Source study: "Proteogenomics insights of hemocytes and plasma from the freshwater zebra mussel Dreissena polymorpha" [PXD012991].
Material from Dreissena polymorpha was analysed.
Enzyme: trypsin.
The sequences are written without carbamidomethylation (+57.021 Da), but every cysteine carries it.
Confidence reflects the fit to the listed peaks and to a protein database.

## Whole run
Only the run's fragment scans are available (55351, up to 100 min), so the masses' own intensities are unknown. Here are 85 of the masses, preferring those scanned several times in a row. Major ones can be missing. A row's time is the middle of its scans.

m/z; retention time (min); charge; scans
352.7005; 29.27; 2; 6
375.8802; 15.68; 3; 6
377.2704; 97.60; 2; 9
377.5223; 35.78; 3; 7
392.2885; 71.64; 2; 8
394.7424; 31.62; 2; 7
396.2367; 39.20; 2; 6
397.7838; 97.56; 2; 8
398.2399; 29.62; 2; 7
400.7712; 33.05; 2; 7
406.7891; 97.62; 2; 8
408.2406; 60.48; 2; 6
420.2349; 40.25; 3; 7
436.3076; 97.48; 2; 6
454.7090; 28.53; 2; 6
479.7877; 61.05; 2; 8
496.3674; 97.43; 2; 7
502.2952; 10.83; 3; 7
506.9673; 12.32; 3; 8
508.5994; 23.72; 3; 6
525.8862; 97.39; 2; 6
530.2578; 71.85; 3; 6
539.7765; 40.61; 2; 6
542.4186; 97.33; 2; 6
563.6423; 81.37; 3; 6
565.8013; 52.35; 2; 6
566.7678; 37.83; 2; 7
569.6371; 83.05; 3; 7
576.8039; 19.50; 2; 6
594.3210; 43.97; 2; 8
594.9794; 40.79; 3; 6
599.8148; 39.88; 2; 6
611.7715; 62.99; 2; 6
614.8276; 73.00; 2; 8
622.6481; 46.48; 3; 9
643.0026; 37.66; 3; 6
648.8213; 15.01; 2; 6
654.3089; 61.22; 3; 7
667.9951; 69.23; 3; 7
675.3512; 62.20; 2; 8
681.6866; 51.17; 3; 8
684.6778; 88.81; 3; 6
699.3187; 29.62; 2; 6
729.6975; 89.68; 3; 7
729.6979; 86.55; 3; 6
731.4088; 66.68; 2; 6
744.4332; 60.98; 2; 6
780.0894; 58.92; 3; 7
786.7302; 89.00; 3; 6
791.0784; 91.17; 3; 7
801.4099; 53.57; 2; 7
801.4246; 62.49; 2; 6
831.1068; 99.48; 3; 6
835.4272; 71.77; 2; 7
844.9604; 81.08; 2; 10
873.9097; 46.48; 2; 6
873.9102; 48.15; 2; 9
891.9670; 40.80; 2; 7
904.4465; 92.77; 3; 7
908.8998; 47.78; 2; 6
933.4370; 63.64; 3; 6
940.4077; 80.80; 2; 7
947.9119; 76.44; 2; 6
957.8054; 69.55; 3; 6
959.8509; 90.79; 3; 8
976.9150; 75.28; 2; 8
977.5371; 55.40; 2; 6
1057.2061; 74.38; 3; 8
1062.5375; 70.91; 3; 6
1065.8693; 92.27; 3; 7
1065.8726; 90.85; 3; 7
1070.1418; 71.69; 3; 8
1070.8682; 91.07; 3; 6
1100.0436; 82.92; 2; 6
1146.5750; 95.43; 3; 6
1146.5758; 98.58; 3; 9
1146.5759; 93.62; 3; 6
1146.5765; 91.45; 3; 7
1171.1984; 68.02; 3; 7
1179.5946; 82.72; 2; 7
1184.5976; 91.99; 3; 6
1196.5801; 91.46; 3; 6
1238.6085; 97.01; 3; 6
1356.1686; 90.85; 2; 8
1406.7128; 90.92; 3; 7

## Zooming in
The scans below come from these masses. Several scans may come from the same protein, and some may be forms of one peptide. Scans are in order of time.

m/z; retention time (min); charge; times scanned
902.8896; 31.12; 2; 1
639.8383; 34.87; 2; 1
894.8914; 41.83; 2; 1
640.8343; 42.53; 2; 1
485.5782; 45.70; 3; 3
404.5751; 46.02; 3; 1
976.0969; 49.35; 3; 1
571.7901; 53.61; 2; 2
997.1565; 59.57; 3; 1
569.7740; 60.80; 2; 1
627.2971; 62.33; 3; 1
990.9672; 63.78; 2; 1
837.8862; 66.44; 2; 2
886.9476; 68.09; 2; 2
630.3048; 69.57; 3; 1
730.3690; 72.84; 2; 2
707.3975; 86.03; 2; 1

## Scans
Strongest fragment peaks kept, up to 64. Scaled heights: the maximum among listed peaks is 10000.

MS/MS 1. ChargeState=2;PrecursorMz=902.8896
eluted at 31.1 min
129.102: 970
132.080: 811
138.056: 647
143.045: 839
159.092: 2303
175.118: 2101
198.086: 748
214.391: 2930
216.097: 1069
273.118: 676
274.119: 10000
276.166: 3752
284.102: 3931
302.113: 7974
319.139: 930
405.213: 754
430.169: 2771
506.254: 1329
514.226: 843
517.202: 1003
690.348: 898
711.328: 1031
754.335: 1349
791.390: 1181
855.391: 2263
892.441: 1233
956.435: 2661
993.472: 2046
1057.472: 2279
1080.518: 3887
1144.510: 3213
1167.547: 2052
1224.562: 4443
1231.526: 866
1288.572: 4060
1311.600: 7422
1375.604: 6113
Peaks accounted for:
- 159.092: immonium W
- 175.118: y1
- 198.086: int QS-H2O
- 216.097: int QS
- 273.118: int QSG
- 274.119: a2
- 276.166: y2
- 284.102: b2-H2O
- 302.113: b2
- 405.213: y3
- 430.169: b3
- 506.254: y4
- 517.202: b4
- 754.335: y6
- 791.390: y7-CH4SO
- 855.391: y7
- 956.435: y8
- 1057.472: y9
- 1080.518: y10-CH4SO
- 1144.510: y10
- 1167.547: y11-CH4SO
- 1224.562: y12-CH4SO
- 1231.526: y11
- 1288.572: y12
- 1311.600: y13-CH4SO
- 1375.604: y13
Potential peptides: {"DWQSGSSTTTTM[Oxidation]TETR": 0.99}
From: MARVEL domain-containing protein (DPMN_070540, A0A9D3Z5A5)

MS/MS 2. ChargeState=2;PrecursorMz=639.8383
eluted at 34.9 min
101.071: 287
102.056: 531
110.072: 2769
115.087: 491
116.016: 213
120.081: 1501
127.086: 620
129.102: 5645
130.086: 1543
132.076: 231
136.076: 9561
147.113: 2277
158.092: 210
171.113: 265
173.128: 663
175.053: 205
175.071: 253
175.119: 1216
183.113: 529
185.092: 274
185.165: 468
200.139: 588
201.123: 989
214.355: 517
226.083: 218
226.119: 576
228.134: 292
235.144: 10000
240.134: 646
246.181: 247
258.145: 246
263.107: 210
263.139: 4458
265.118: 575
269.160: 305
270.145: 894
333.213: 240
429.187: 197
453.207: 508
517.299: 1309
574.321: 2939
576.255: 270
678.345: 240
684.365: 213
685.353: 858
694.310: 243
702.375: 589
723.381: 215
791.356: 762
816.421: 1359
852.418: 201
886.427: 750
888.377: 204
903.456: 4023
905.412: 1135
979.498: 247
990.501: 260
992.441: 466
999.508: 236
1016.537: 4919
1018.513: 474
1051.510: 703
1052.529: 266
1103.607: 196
Peaks accounted for:
- 101.071: immonium Q
- 129.102: y1-H2O
- 130.086: y1-NH3
- 136.076: immonium Y
- 147.113: y1
- 173.128: int LS-CO
- 175.071: int SS
- 183.113: int LS-H2O
- 185.092: int PS
- 201.123: int LS
- 235.144: a2
- 246.181: y2
- 263.139: b2
- 333.213: y3
- 517.299: y5
- 574.321: y6
- 684.365: y7-H2O
- 685.353: y7-NH3
- 702.375: y7
- 816.421: y8
- 886.427: y9-NH3
- 903.456: y9
- 999.508: y10-NH3
- 1016.537: y10
Potential peptides: {"YVLSNQGPSSVK": 0.99}
From: Integrin alpha-2 domain-containing protein (DPMN_194591, A0A9D3Y583)

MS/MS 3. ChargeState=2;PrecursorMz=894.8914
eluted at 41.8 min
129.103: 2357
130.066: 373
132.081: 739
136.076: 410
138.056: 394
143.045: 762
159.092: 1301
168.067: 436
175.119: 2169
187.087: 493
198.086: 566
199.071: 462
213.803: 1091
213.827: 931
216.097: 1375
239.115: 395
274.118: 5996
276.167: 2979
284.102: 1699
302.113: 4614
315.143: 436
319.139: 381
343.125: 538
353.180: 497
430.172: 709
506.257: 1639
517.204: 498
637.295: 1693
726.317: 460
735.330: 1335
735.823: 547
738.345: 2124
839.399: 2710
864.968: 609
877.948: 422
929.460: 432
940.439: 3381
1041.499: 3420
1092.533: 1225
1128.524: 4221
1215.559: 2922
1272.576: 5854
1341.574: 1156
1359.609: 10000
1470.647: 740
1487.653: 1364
Relative to scan 1, the neutral mass is about 16.00 Da lighter. The peaks in common include that scan's b2, b3, b4, y1, y2 and y4. Moved by the same mass: that scan's y6 to 738.345, y7 to 839.399, y8 to 940.439, y10 to 1128.524, y12 to 1272.576.
Peaks accounted for:
- 159.092: immonium W
- 175.119: y1
- 198.086: int QS-H2O
- 216.097: int QS
- 274.118: a2
- 276.167: y2
- 284.102: b2-H2O
- 302.113: b2
- 315.143: int WQ
- 430.172: b3
- 506.257: y4
- 517.204: b4
- 637.295: y5
- 735.330: y14-H2O²⁺
- 735.823: y14-NH3²⁺
- 738.345: y6
- 839.399: y7
- 940.439: y8
- 1041.499: y9
- 1128.524: y10
- 1215.559: y11
- 1272.576: y12
- 1359.609: y13
- 1470.647: y14-NH3
- 1487.653: y14
Potential peptides: {"DWQSGSSTTTTMTETR": 0.99}
From: MARVEL domain-containing protein (DPMN_070540, A0A9D3Z5A5)

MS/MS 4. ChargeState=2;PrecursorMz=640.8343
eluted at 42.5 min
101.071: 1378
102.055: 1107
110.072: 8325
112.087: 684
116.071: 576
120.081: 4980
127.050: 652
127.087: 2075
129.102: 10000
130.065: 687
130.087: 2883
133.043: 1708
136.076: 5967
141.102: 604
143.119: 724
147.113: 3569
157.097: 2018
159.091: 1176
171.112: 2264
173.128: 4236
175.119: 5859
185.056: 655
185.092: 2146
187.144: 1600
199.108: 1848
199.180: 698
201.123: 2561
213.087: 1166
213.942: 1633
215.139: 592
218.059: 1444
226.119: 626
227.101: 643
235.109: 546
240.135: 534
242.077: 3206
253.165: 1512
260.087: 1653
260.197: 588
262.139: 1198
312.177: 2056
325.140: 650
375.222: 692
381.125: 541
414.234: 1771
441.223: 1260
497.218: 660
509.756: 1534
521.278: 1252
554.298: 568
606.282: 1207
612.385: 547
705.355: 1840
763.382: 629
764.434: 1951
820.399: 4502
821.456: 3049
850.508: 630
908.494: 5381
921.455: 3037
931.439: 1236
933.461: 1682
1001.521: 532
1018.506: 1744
Peaks accounted for:
- 102.055: immonium E
- 110.072: immonium H
- 112.087: immonium R-NH3
- 175.119: y1
- 185.056: b2-H2O
- 242.077: b3-H2O
- 260.087: b3
- 312.177: y2
- 441.223: y3
- 554.298: y4
- 764.434: y6
- 821.456: y7
- 908.494: y8
Potential peptides: {"DSGLSGPLIEHR": 0.99}
From: Integrin alpha-2 domain-containing protein (DPMN_194591, A0A9D3Y583)

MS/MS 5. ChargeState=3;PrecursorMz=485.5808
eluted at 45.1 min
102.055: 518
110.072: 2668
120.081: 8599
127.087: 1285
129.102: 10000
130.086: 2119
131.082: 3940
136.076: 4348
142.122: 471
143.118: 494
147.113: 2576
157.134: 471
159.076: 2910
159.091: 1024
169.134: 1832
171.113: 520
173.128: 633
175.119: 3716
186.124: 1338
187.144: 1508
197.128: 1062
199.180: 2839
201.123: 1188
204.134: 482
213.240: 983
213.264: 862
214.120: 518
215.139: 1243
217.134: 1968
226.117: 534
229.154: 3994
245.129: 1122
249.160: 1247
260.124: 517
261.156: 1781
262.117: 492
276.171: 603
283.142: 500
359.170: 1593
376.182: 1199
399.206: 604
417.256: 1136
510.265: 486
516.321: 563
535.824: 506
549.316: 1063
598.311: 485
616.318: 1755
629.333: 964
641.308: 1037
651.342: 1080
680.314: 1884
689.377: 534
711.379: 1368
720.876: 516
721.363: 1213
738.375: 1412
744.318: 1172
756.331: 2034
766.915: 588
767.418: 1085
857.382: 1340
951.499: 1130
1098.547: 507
Peaks accounted for:
- 120.081: immonium F
- 129.102: y1-H2O
- 130.086: y1-NH3
- 131.082: y2²⁺
- 147.113: y1
- 159.076: b2
- 260.124: b3
- 261.156: y2
- 359.170: int PFN
- 376.182: y3
- 399.206: y10³⁺
- 598.311: y10²⁺
- 651.342: y5
- 738.375: y6
- 951.499: y8
- 1098.547: y9
Potential peptides: {"SATPFNVSFKDNK": 0.99}
From: NADH:ubiquinone oxidoreductase-like 20kDa subunit domain-containing protein (DPMN_107042, A0A9D4QJC8)

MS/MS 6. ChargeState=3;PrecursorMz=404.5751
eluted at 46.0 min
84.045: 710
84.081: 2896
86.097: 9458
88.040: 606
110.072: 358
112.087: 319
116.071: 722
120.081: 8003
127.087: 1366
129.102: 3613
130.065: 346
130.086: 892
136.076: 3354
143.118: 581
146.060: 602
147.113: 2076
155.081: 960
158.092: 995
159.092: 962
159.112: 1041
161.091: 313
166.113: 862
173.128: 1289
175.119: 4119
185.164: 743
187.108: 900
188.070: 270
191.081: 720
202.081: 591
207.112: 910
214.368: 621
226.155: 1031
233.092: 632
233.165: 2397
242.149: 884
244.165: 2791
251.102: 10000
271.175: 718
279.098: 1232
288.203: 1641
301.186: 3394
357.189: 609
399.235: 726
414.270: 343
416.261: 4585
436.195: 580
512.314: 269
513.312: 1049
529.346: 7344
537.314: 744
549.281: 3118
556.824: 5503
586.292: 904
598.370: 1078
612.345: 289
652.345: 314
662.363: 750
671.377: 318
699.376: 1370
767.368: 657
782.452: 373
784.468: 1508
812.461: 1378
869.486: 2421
Peaks accounted for:
- 84.081: immonium K-NH3
- 86.097: immonium L/I
- 88.040: immonium D
- 112.087: immonium R-NH3
- 129.102: y1-H2O
- 130.086: y1-NH3
- 147.113: y1
- 159.112: a2
- 187.108: b2
- 226.155: y2-H2O
- 244.165: y2
- 301.186: y3
- 414.270: y4
- 513.312: y9²⁺
- 556.824: y10²⁺
Potential peptides: {"VSNIRDLIGPK": 0.99}
From: phenylalanine--tRNA ligase (DPMN_177105, A0A9D4IIQ1)

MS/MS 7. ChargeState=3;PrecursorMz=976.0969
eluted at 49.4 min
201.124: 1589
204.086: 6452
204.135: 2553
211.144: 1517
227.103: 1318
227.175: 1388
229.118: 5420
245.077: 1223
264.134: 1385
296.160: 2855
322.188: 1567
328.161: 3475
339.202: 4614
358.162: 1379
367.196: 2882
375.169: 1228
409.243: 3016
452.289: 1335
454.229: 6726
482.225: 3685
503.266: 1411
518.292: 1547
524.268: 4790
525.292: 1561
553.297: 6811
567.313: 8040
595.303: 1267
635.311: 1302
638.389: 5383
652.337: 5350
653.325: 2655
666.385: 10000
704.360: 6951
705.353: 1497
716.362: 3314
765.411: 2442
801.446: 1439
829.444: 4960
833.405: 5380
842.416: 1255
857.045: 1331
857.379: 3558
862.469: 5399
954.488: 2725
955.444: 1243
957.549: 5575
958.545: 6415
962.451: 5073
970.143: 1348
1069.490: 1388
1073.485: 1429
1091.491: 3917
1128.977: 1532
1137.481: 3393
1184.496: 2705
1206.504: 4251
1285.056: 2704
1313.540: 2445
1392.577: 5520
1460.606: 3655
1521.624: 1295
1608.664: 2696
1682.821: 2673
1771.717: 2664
Peaks accounted for:
- 201.124: a2
- 229.118: b2
- 296.160: int PPT
- 358.162: b3
- 375.169: int PYN
- 503.266: int PYNK
- 518.292: y4
- 635.311: b6-H2O
- 653.325: b6
- 704.360: y6
- 833.405: y7
- 857.045: y22³⁺
- 857.379: y22³⁺+i
- 962.451: y8
- 1073.485: y9-H2O
- 1091.491: y9
- 1128.977: y19-NH3²⁺
- 1137.481: y19²⁺
- 1206.504: y10
- 1285.056: y22²⁺
- 1392.577: y12
- 1521.624: y13
- 1608.664: y14
- 1771.717: y15
Potential peptides: {"IDEPPTPYNKYSEGEDEEEGETLER": 0.99}
From: Protein phosphatase inhibitor 2 (DPMN_008007, A0A9D4MY01)
Probably co-isolated: AQQYFEDDSGSQIDYGK (2+, m/z 975.92): y2 204.135, b3 328.161, y3 367.196, y4 482.225, y10 1069.490

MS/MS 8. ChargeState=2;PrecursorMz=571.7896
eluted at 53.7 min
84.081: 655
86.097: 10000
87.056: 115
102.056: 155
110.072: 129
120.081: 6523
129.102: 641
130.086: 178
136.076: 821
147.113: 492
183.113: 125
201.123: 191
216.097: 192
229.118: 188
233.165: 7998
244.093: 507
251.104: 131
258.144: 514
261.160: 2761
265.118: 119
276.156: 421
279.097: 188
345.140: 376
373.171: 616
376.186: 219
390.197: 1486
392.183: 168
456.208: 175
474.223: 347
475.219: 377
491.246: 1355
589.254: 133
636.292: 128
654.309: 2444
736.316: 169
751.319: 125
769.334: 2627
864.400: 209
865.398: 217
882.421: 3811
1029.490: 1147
Peaks accounted for:
- 84.081: immonium K-NH3
- 86.097: immonium L/I
- 87.056: immonium N
- 102.056: immonium E
- 120.081: immonium F
- 129.102: y1-H2O
- 130.086: y1-NH3
- 136.076: immonium Y
- 147.113: y1
- 201.123: int LD-CO
- 216.097: int TN
- 229.118: int LD
- 233.165: a2
- 244.093: int NE
- 251.104: int DY-CO
- 258.144: y2-H2O
- 261.160: b2
- 265.118: int YT
- 276.156: y2
- 279.097: int DY
- 345.140: int TNE
- 373.171: y3-NH3
- 376.186: int FLD
- 390.197: y3
- 392.183: int LDY
- 474.223: y4-NH3
- 491.246: y4
- 636.292: y5-H2O
- 654.309: y5
- 751.319: y6-H2O
- 769.334: y6
- 865.398: y7-NH3
- 882.421: y7
- 1029.490: y8
Potential peptides: {"IFLDYTNEK": 0.99}
From: RRM domain-containing protein (DPMN_035063, A0A9D4M8J5)

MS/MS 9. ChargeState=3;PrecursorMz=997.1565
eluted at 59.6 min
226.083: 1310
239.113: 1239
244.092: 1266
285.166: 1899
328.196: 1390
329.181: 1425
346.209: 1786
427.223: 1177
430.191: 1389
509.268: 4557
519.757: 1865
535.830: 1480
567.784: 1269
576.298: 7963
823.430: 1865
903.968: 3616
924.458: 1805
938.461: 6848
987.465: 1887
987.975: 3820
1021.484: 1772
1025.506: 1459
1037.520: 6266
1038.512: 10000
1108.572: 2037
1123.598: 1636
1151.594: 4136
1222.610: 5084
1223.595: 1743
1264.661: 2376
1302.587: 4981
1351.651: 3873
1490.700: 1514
Peaks accounted for: no assignments
Potential peptides: unknown

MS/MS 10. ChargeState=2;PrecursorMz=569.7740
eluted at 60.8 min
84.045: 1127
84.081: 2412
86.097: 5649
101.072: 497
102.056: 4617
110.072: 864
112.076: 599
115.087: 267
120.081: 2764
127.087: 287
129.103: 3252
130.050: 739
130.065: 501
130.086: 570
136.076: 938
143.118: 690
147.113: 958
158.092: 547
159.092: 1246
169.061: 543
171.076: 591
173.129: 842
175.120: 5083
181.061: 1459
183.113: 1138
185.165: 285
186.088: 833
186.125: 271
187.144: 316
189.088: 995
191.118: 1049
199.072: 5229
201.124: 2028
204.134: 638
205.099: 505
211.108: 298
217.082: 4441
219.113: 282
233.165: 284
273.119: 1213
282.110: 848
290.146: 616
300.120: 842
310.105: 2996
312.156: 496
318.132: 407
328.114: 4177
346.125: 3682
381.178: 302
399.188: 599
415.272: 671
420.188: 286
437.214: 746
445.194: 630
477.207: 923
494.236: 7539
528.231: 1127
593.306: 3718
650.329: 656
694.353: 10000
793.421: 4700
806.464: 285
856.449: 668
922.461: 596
Peaks accounted for:
- 84.045: immonium E-H2O
- 102.056: a1
- 120.081: immonium F
- 130.050: b1
- 158.092: y1-NH3
- 173.129: int VT-CO
- 175.120: y1
- 183.113: int VT-H2O
- 189.088: a2
- 199.072: b2-H2O
- 201.124: int VT
- 205.099: int GF
- 217.082: b2
- 273.119: y2-NH3
- 290.146: y2
- 318.132: a3
- 328.114: b3-H2O
- 346.125: b3
- 420.188: y3-NH3
- 437.214: y3
- 445.194: b4
- 477.207: y4-NH3
- 494.236: y4
- 528.231: b5-H2O
- 593.306: y5
- 694.353: y6
- 793.421: y7
- 922.461: y8
Potential peptides: {"[Acetyl]-SSEVTVGFDR": 0.99}
From: MARVEL domain-containing protein (DPMN_070540, A0A9D3Z5A5)

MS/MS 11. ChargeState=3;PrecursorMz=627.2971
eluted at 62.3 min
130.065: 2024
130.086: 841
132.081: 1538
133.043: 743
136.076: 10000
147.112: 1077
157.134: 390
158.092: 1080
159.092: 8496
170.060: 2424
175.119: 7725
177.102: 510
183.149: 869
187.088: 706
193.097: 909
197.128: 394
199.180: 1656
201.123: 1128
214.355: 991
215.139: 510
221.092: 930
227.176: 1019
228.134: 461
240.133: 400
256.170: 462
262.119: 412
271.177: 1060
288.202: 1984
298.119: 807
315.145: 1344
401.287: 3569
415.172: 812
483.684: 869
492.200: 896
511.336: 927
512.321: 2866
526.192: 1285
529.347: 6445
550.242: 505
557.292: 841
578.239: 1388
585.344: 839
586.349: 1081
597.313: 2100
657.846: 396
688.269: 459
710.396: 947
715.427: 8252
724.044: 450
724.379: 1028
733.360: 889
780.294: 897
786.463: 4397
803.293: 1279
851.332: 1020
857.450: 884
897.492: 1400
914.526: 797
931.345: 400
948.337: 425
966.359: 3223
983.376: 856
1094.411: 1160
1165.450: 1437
Peaks accounted for:
- 136.076: immonium Y
- 158.092: y1-NH3
- 159.092: immonium W
- 175.119: y1
- 193.097: a2
- 199.180: int LL-CO
- 221.092: b2
- 227.176: int LL
- 271.177: y2-NH3
- 288.202: y2
- 315.145: int WQ
- 401.287: y3
- 415.172: int GGYH
- 483.684: b9²⁺
- 511.336: y4-H2O
- 512.321: y4-NH3
- 529.347: y4
- 550.242: a5
- 578.239: b5
- 715.427: y5
- 780.294: b7
- 786.463: y6
- 851.332: b8
- 897.492: y7-NH3
- 914.526: y7
- 948.337: b9-H2O
- 966.359: b9
- 1094.411: b10
- 1165.450: b11
Potential peptides: {"YGGYHSDADQAWQLLR": 0.98}
From: Alpha-N-acetylglucosaminidase (DPMN_036022, A0A9D4MBT2)

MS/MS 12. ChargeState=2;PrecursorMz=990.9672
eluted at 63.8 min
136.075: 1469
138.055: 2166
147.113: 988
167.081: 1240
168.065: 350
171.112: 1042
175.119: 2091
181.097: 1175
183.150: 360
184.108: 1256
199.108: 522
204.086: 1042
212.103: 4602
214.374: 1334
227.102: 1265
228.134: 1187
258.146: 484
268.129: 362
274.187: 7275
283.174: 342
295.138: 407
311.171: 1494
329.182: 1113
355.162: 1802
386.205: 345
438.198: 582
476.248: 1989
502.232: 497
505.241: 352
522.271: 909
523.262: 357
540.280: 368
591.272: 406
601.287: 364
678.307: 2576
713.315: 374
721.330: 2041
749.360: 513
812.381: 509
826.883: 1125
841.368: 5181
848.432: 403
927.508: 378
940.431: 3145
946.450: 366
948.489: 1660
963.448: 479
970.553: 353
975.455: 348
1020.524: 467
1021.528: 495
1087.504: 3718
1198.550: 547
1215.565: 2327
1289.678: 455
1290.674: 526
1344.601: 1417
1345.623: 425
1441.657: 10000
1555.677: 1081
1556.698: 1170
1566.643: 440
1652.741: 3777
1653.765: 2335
Peaks accounted for:
- 136.075: immonium Y
- 171.112: b2
- 175.119: y1
- 181.097: int TP-H2O
- 184.108: int PN-CO
- 199.108: int TP
- 212.103: int PN
- 227.102: int PE
- 228.134: b3
- 274.187: y2
- 311.171: b4-H2O
- 329.182: b4
- 355.162: int PEQ
- 438.198: int PNPE
- 476.248: y4
- 502.232: int PEQF
- 522.271: b6-H2O
- 540.280: b6
- 591.272: y5
- 678.307: y6
- 721.330: y12²⁺
- 826.883: y14²⁺
- 841.368: y7
- 940.431: y8
- 1087.504: y9
- 1198.550: y10-NH3
- 1215.565: y10
- 1344.601: y11
- 1441.657: y12
- 1652.741: y14
Potential peptides: {"IGGTPNPEQFVYSDSDVR": 0.99}
From: Integrin alpha-2 domain-containing protein (DPMN_194591, A0A9D3Y583)

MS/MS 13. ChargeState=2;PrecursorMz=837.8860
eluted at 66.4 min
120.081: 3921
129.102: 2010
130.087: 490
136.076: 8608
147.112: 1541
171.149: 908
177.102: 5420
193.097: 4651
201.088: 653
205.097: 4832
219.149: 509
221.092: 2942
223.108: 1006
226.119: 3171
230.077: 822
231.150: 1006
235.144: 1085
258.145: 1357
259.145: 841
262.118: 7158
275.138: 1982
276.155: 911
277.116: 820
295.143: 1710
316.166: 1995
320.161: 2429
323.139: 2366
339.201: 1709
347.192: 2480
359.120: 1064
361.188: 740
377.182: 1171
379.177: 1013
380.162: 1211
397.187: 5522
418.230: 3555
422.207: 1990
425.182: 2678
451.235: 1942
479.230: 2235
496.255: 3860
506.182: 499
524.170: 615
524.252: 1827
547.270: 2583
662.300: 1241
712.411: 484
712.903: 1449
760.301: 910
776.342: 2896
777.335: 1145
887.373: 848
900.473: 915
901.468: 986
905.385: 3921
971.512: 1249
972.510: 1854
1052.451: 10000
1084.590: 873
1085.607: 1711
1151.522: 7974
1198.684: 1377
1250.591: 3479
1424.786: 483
Peaks accounted for:
- 120.081: immonium F
- 129.102: y1-H2O
- 130.087: y1-NH3
- 136.076: immonium Y
- 147.112: y1
- 177.102: a2
- 193.097: int GY-CO
- 201.088: int EA
- 205.097: b2
- 221.092: int GY
- 230.077: int ND
- 258.145: y2-H2O
- 262.118: b3
- 276.155: y2
- 277.116: int FE
- 320.161: int GYV
- 347.192: y3
- 359.120: int END
- 380.162: y7-NH3²⁺
- 397.187: a4
- 418.230: y4
- 425.182: b4
- 496.255: a5
- 524.252: b5
- 547.270: y5
- 662.300: y6
- 776.342: y7
- 887.373: y8-H2O
- 905.385: y8
- 1052.451: y9
- 1151.522: y10
- 1250.591: y11
Potential peptides: {"GFGYVVFENDEAAEK": 0.99}
From: RRM domain-containing protein (DPMN_035063, A0A9D4M8J5)

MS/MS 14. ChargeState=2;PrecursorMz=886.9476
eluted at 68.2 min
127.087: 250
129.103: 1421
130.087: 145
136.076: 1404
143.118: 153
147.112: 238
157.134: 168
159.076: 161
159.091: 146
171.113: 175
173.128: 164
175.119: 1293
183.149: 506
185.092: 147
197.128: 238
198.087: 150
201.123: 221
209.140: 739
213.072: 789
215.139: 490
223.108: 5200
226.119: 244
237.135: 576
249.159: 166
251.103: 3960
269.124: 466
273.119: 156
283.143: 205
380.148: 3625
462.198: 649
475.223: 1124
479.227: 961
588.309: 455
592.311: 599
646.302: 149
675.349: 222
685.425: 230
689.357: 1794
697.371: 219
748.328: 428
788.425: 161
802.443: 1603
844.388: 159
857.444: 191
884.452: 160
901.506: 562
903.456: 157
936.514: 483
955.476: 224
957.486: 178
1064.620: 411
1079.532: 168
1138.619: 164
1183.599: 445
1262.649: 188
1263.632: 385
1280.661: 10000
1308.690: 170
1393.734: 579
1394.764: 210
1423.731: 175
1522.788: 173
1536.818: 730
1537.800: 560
Peaks accounted for: no assignments
Potential peptides: not identified

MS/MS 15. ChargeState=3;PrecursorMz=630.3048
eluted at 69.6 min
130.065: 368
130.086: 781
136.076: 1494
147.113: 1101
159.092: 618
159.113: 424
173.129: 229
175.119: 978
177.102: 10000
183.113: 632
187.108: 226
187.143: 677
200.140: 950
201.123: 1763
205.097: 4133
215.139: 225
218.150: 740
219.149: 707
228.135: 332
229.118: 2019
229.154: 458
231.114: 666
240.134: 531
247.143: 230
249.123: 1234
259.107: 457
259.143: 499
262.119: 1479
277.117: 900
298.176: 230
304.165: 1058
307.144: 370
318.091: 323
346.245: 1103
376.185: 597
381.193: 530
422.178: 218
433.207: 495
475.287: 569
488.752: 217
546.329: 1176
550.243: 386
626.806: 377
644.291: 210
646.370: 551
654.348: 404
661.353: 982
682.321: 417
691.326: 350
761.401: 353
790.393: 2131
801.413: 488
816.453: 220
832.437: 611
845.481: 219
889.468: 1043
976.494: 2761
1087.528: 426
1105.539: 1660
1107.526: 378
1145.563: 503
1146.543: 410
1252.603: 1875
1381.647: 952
Peaks accounted for:
- 130.086: y1-NH3
- 147.113: y1
- 159.113: int SV-CO
- 177.102: a2
- 187.108: int SV
- 200.140: y2-H2O
- 201.123: y2-NH3
- 205.097: b2
- 218.150: y2
- 219.149: int FV-CO
- 229.118: int VE
- 247.143: int FV
- 249.123: int EF-CO
- 259.107: int EF-H2O
- 262.119: b3
- 277.117: int EF
- 304.165: int GFV
- 346.245: y3
- 376.185: int FVE
- 433.207: int GFVE
- 475.287: y4
- 488.752: y9²⁺
- 546.329: y5
- 626.806: y11²⁺
- 661.353: y6
- 682.321: y12-H2O²⁺
- 691.326: y12²⁺
- 790.393: y7
- 889.468: y8
- 976.494: y9
- 1087.528: y10-H2O
- 1105.539: y10
- 1252.603: y11
- 1381.647: y12
Potential peptides: {"GFGFVEFESVEDAEKAK": 0.99}
From: RRM domain-containing protein (DPMN_035063, A0A9D4M8J5)

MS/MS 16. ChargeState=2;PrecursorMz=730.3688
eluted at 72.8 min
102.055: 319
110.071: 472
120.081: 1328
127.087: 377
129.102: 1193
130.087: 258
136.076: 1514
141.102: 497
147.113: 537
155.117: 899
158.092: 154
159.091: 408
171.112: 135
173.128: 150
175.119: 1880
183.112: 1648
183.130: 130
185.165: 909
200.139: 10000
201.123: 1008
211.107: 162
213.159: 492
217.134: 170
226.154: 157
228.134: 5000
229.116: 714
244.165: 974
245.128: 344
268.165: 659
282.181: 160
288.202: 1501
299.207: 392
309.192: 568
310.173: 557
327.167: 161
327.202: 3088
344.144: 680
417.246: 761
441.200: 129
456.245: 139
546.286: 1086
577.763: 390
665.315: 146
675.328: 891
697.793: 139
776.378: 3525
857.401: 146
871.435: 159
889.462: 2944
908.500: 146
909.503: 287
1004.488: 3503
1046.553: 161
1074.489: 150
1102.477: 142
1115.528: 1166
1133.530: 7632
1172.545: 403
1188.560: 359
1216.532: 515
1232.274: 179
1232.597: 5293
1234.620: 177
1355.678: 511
Peaks accounted for:
- 102.055: immonium E
- 158.092: y1-NH3
- 175.119: y1
- 185.165: int LV-CO
- 200.139: a2
- 201.123: int VE-CO
- 211.107: b2-NH3
- 213.159: int LV
- 228.134: b2
- 229.116: int VE
- 288.202: y2
- 299.207: a3
- 309.192: b3-H2O
- 310.173: b3-NH3
- 327.202: b3
- 344.144: int VED
- 417.246: y3
- 456.245: b4
- 546.286: y4
- 675.328: y5
- 776.378: y6
- 889.462: y7
- 1004.488: y8
- 1115.528: y9-H2O
- 1133.530: y9
- 1232.597: y10
Potential peptides: {"NLVEDITEEEIR": 0.99}
From: RRM domain-containing protein (DPMN_035063, A0A9D4M8J5)

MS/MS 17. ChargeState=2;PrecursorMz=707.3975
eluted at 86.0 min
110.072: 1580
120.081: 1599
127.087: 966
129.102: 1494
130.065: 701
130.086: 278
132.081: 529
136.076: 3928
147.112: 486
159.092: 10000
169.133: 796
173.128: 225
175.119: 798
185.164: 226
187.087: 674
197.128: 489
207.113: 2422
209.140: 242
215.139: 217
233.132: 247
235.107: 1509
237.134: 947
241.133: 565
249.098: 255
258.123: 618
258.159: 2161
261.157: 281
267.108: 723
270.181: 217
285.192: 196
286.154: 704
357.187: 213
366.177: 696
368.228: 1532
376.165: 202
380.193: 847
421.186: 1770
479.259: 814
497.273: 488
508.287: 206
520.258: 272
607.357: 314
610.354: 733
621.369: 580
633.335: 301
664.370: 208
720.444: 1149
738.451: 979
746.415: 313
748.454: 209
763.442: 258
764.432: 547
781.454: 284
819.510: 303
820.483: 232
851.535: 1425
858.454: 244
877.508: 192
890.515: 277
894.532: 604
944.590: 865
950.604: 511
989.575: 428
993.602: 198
Peaks accounted for:
- 110.072: immonium H
- 136.076: immonium Y
- 159.092: immonium W
- 207.113: a2
- 209.140: int HV-CO
- 235.107: b2
- 237.134: int HV
- 249.098: int EH-H2O
- 258.123: int AW
- 258.159: int WV-CO
- 267.108: int EH
- 285.192: int LK[Carbamyl]
- 286.154: int WV
- 366.177: int EHV
- 368.228: y3
- 380.193: int LEH
- 421.186: b3
- 479.259: y4-H2O
- 497.273: y4
- 520.258: b4
- 610.354: y5
- 633.335: b5
- 763.442: y6-H2O
- 764.432: y6-NH3
- 781.454: y6
- 877.508: y7-NH3
- 894.532: y7
- 993.602: y8
Potential peptides: {"YAWVLK[Carbamyl]LEHVL": 0.90}
From: alpha-L-fucosidase (DPMN_005267, A0A9D4RWN6)

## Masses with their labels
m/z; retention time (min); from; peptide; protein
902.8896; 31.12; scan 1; DWQSGSSTTTTM[Oxidation]TETR; MARVEL domain-containing protein (A0A9D3Z5A5)
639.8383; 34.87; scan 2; YVLSNQGPSSVK; Integrin alpha-2 domain-containing protein (A0A9D3Y583)
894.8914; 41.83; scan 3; DWQSGSSTTTTMTETR; MARVEL domain-containing protein (A0A9D3Z5A5)
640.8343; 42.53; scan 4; DSGLSGPLIEHR; Integrin alpha-2 domain-containing protein (A0A9D3Y583)
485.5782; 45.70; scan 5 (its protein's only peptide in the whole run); SATPFNVSFKDNK; NADH:ubiquinone oxidoreductase-like 20kDa subunit domain-containing protein (A0A9D4QJC8) (rests on one peptide)
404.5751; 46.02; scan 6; VSNIRDLIGPK; phenylalanine--tRNA ligase (A0A9D4IIQ1)
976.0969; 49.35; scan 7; IDEPPTPYNKYSEGEDEEEGETLER; Protein phosphatase inhibitor 2 (A0A9D4MY01)
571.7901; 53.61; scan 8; IFLDYTNEK; RRM domain-containing protein (A0A9D4M8J5)
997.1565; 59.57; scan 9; no label; -
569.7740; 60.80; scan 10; [Acetyl]-SSEVTVGFDR; MARVEL domain-containing protein (A0A9D3Z5A5)
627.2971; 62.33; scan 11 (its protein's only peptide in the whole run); YGGYHSDADQAWQLLR; Alpha-N-acetylglucosaminidase (A0A9D4MBT2) (rests on one peptide)
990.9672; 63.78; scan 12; IGGTPNPEQFVYSDSDVR; Integrin alpha-2 domain-containing protein (A0A9D3Y583)
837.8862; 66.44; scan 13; GFGYVVFENDEAAEK; RRM domain-containing protein (A0A9D4M8J5)
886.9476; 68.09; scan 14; no label; -
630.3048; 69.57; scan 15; GFGFVEFESVEDAEKAK; RRM domain-containing protein (A0A9D4M8J5)
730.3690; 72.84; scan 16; NLVEDITEEEIR; RRM domain-containing protein (A0A9D4M8J5)
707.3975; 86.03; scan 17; YAWVLK[Carbamyl]LEHVL; alpha-L-fucosidase (A0A9D4RWN6)

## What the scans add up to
- Scans 1, 3 and 10: 2 peptides of MARVEL domain-containing protein (DPMN_070540, A0A9D3Z5A5). These scans cover residues 2-11 and 135-150 of its 165 residues.
- Scans 2, 4 and 12: 3 peptides of Integrin alpha-2 domain-containing protein (DPMN_194591, A0A9D3Y583). These scans cover residues 152-169 and 173-196 of its 463 residues.
- Scans 8, 13, 15 and 16: 4 peptides of RRM domain-containing protein (DPMN_035063, A0A9D4M8J5). These scans cover residues 96-107, 130-144, 159-167 and 221-237 of its 352 residues.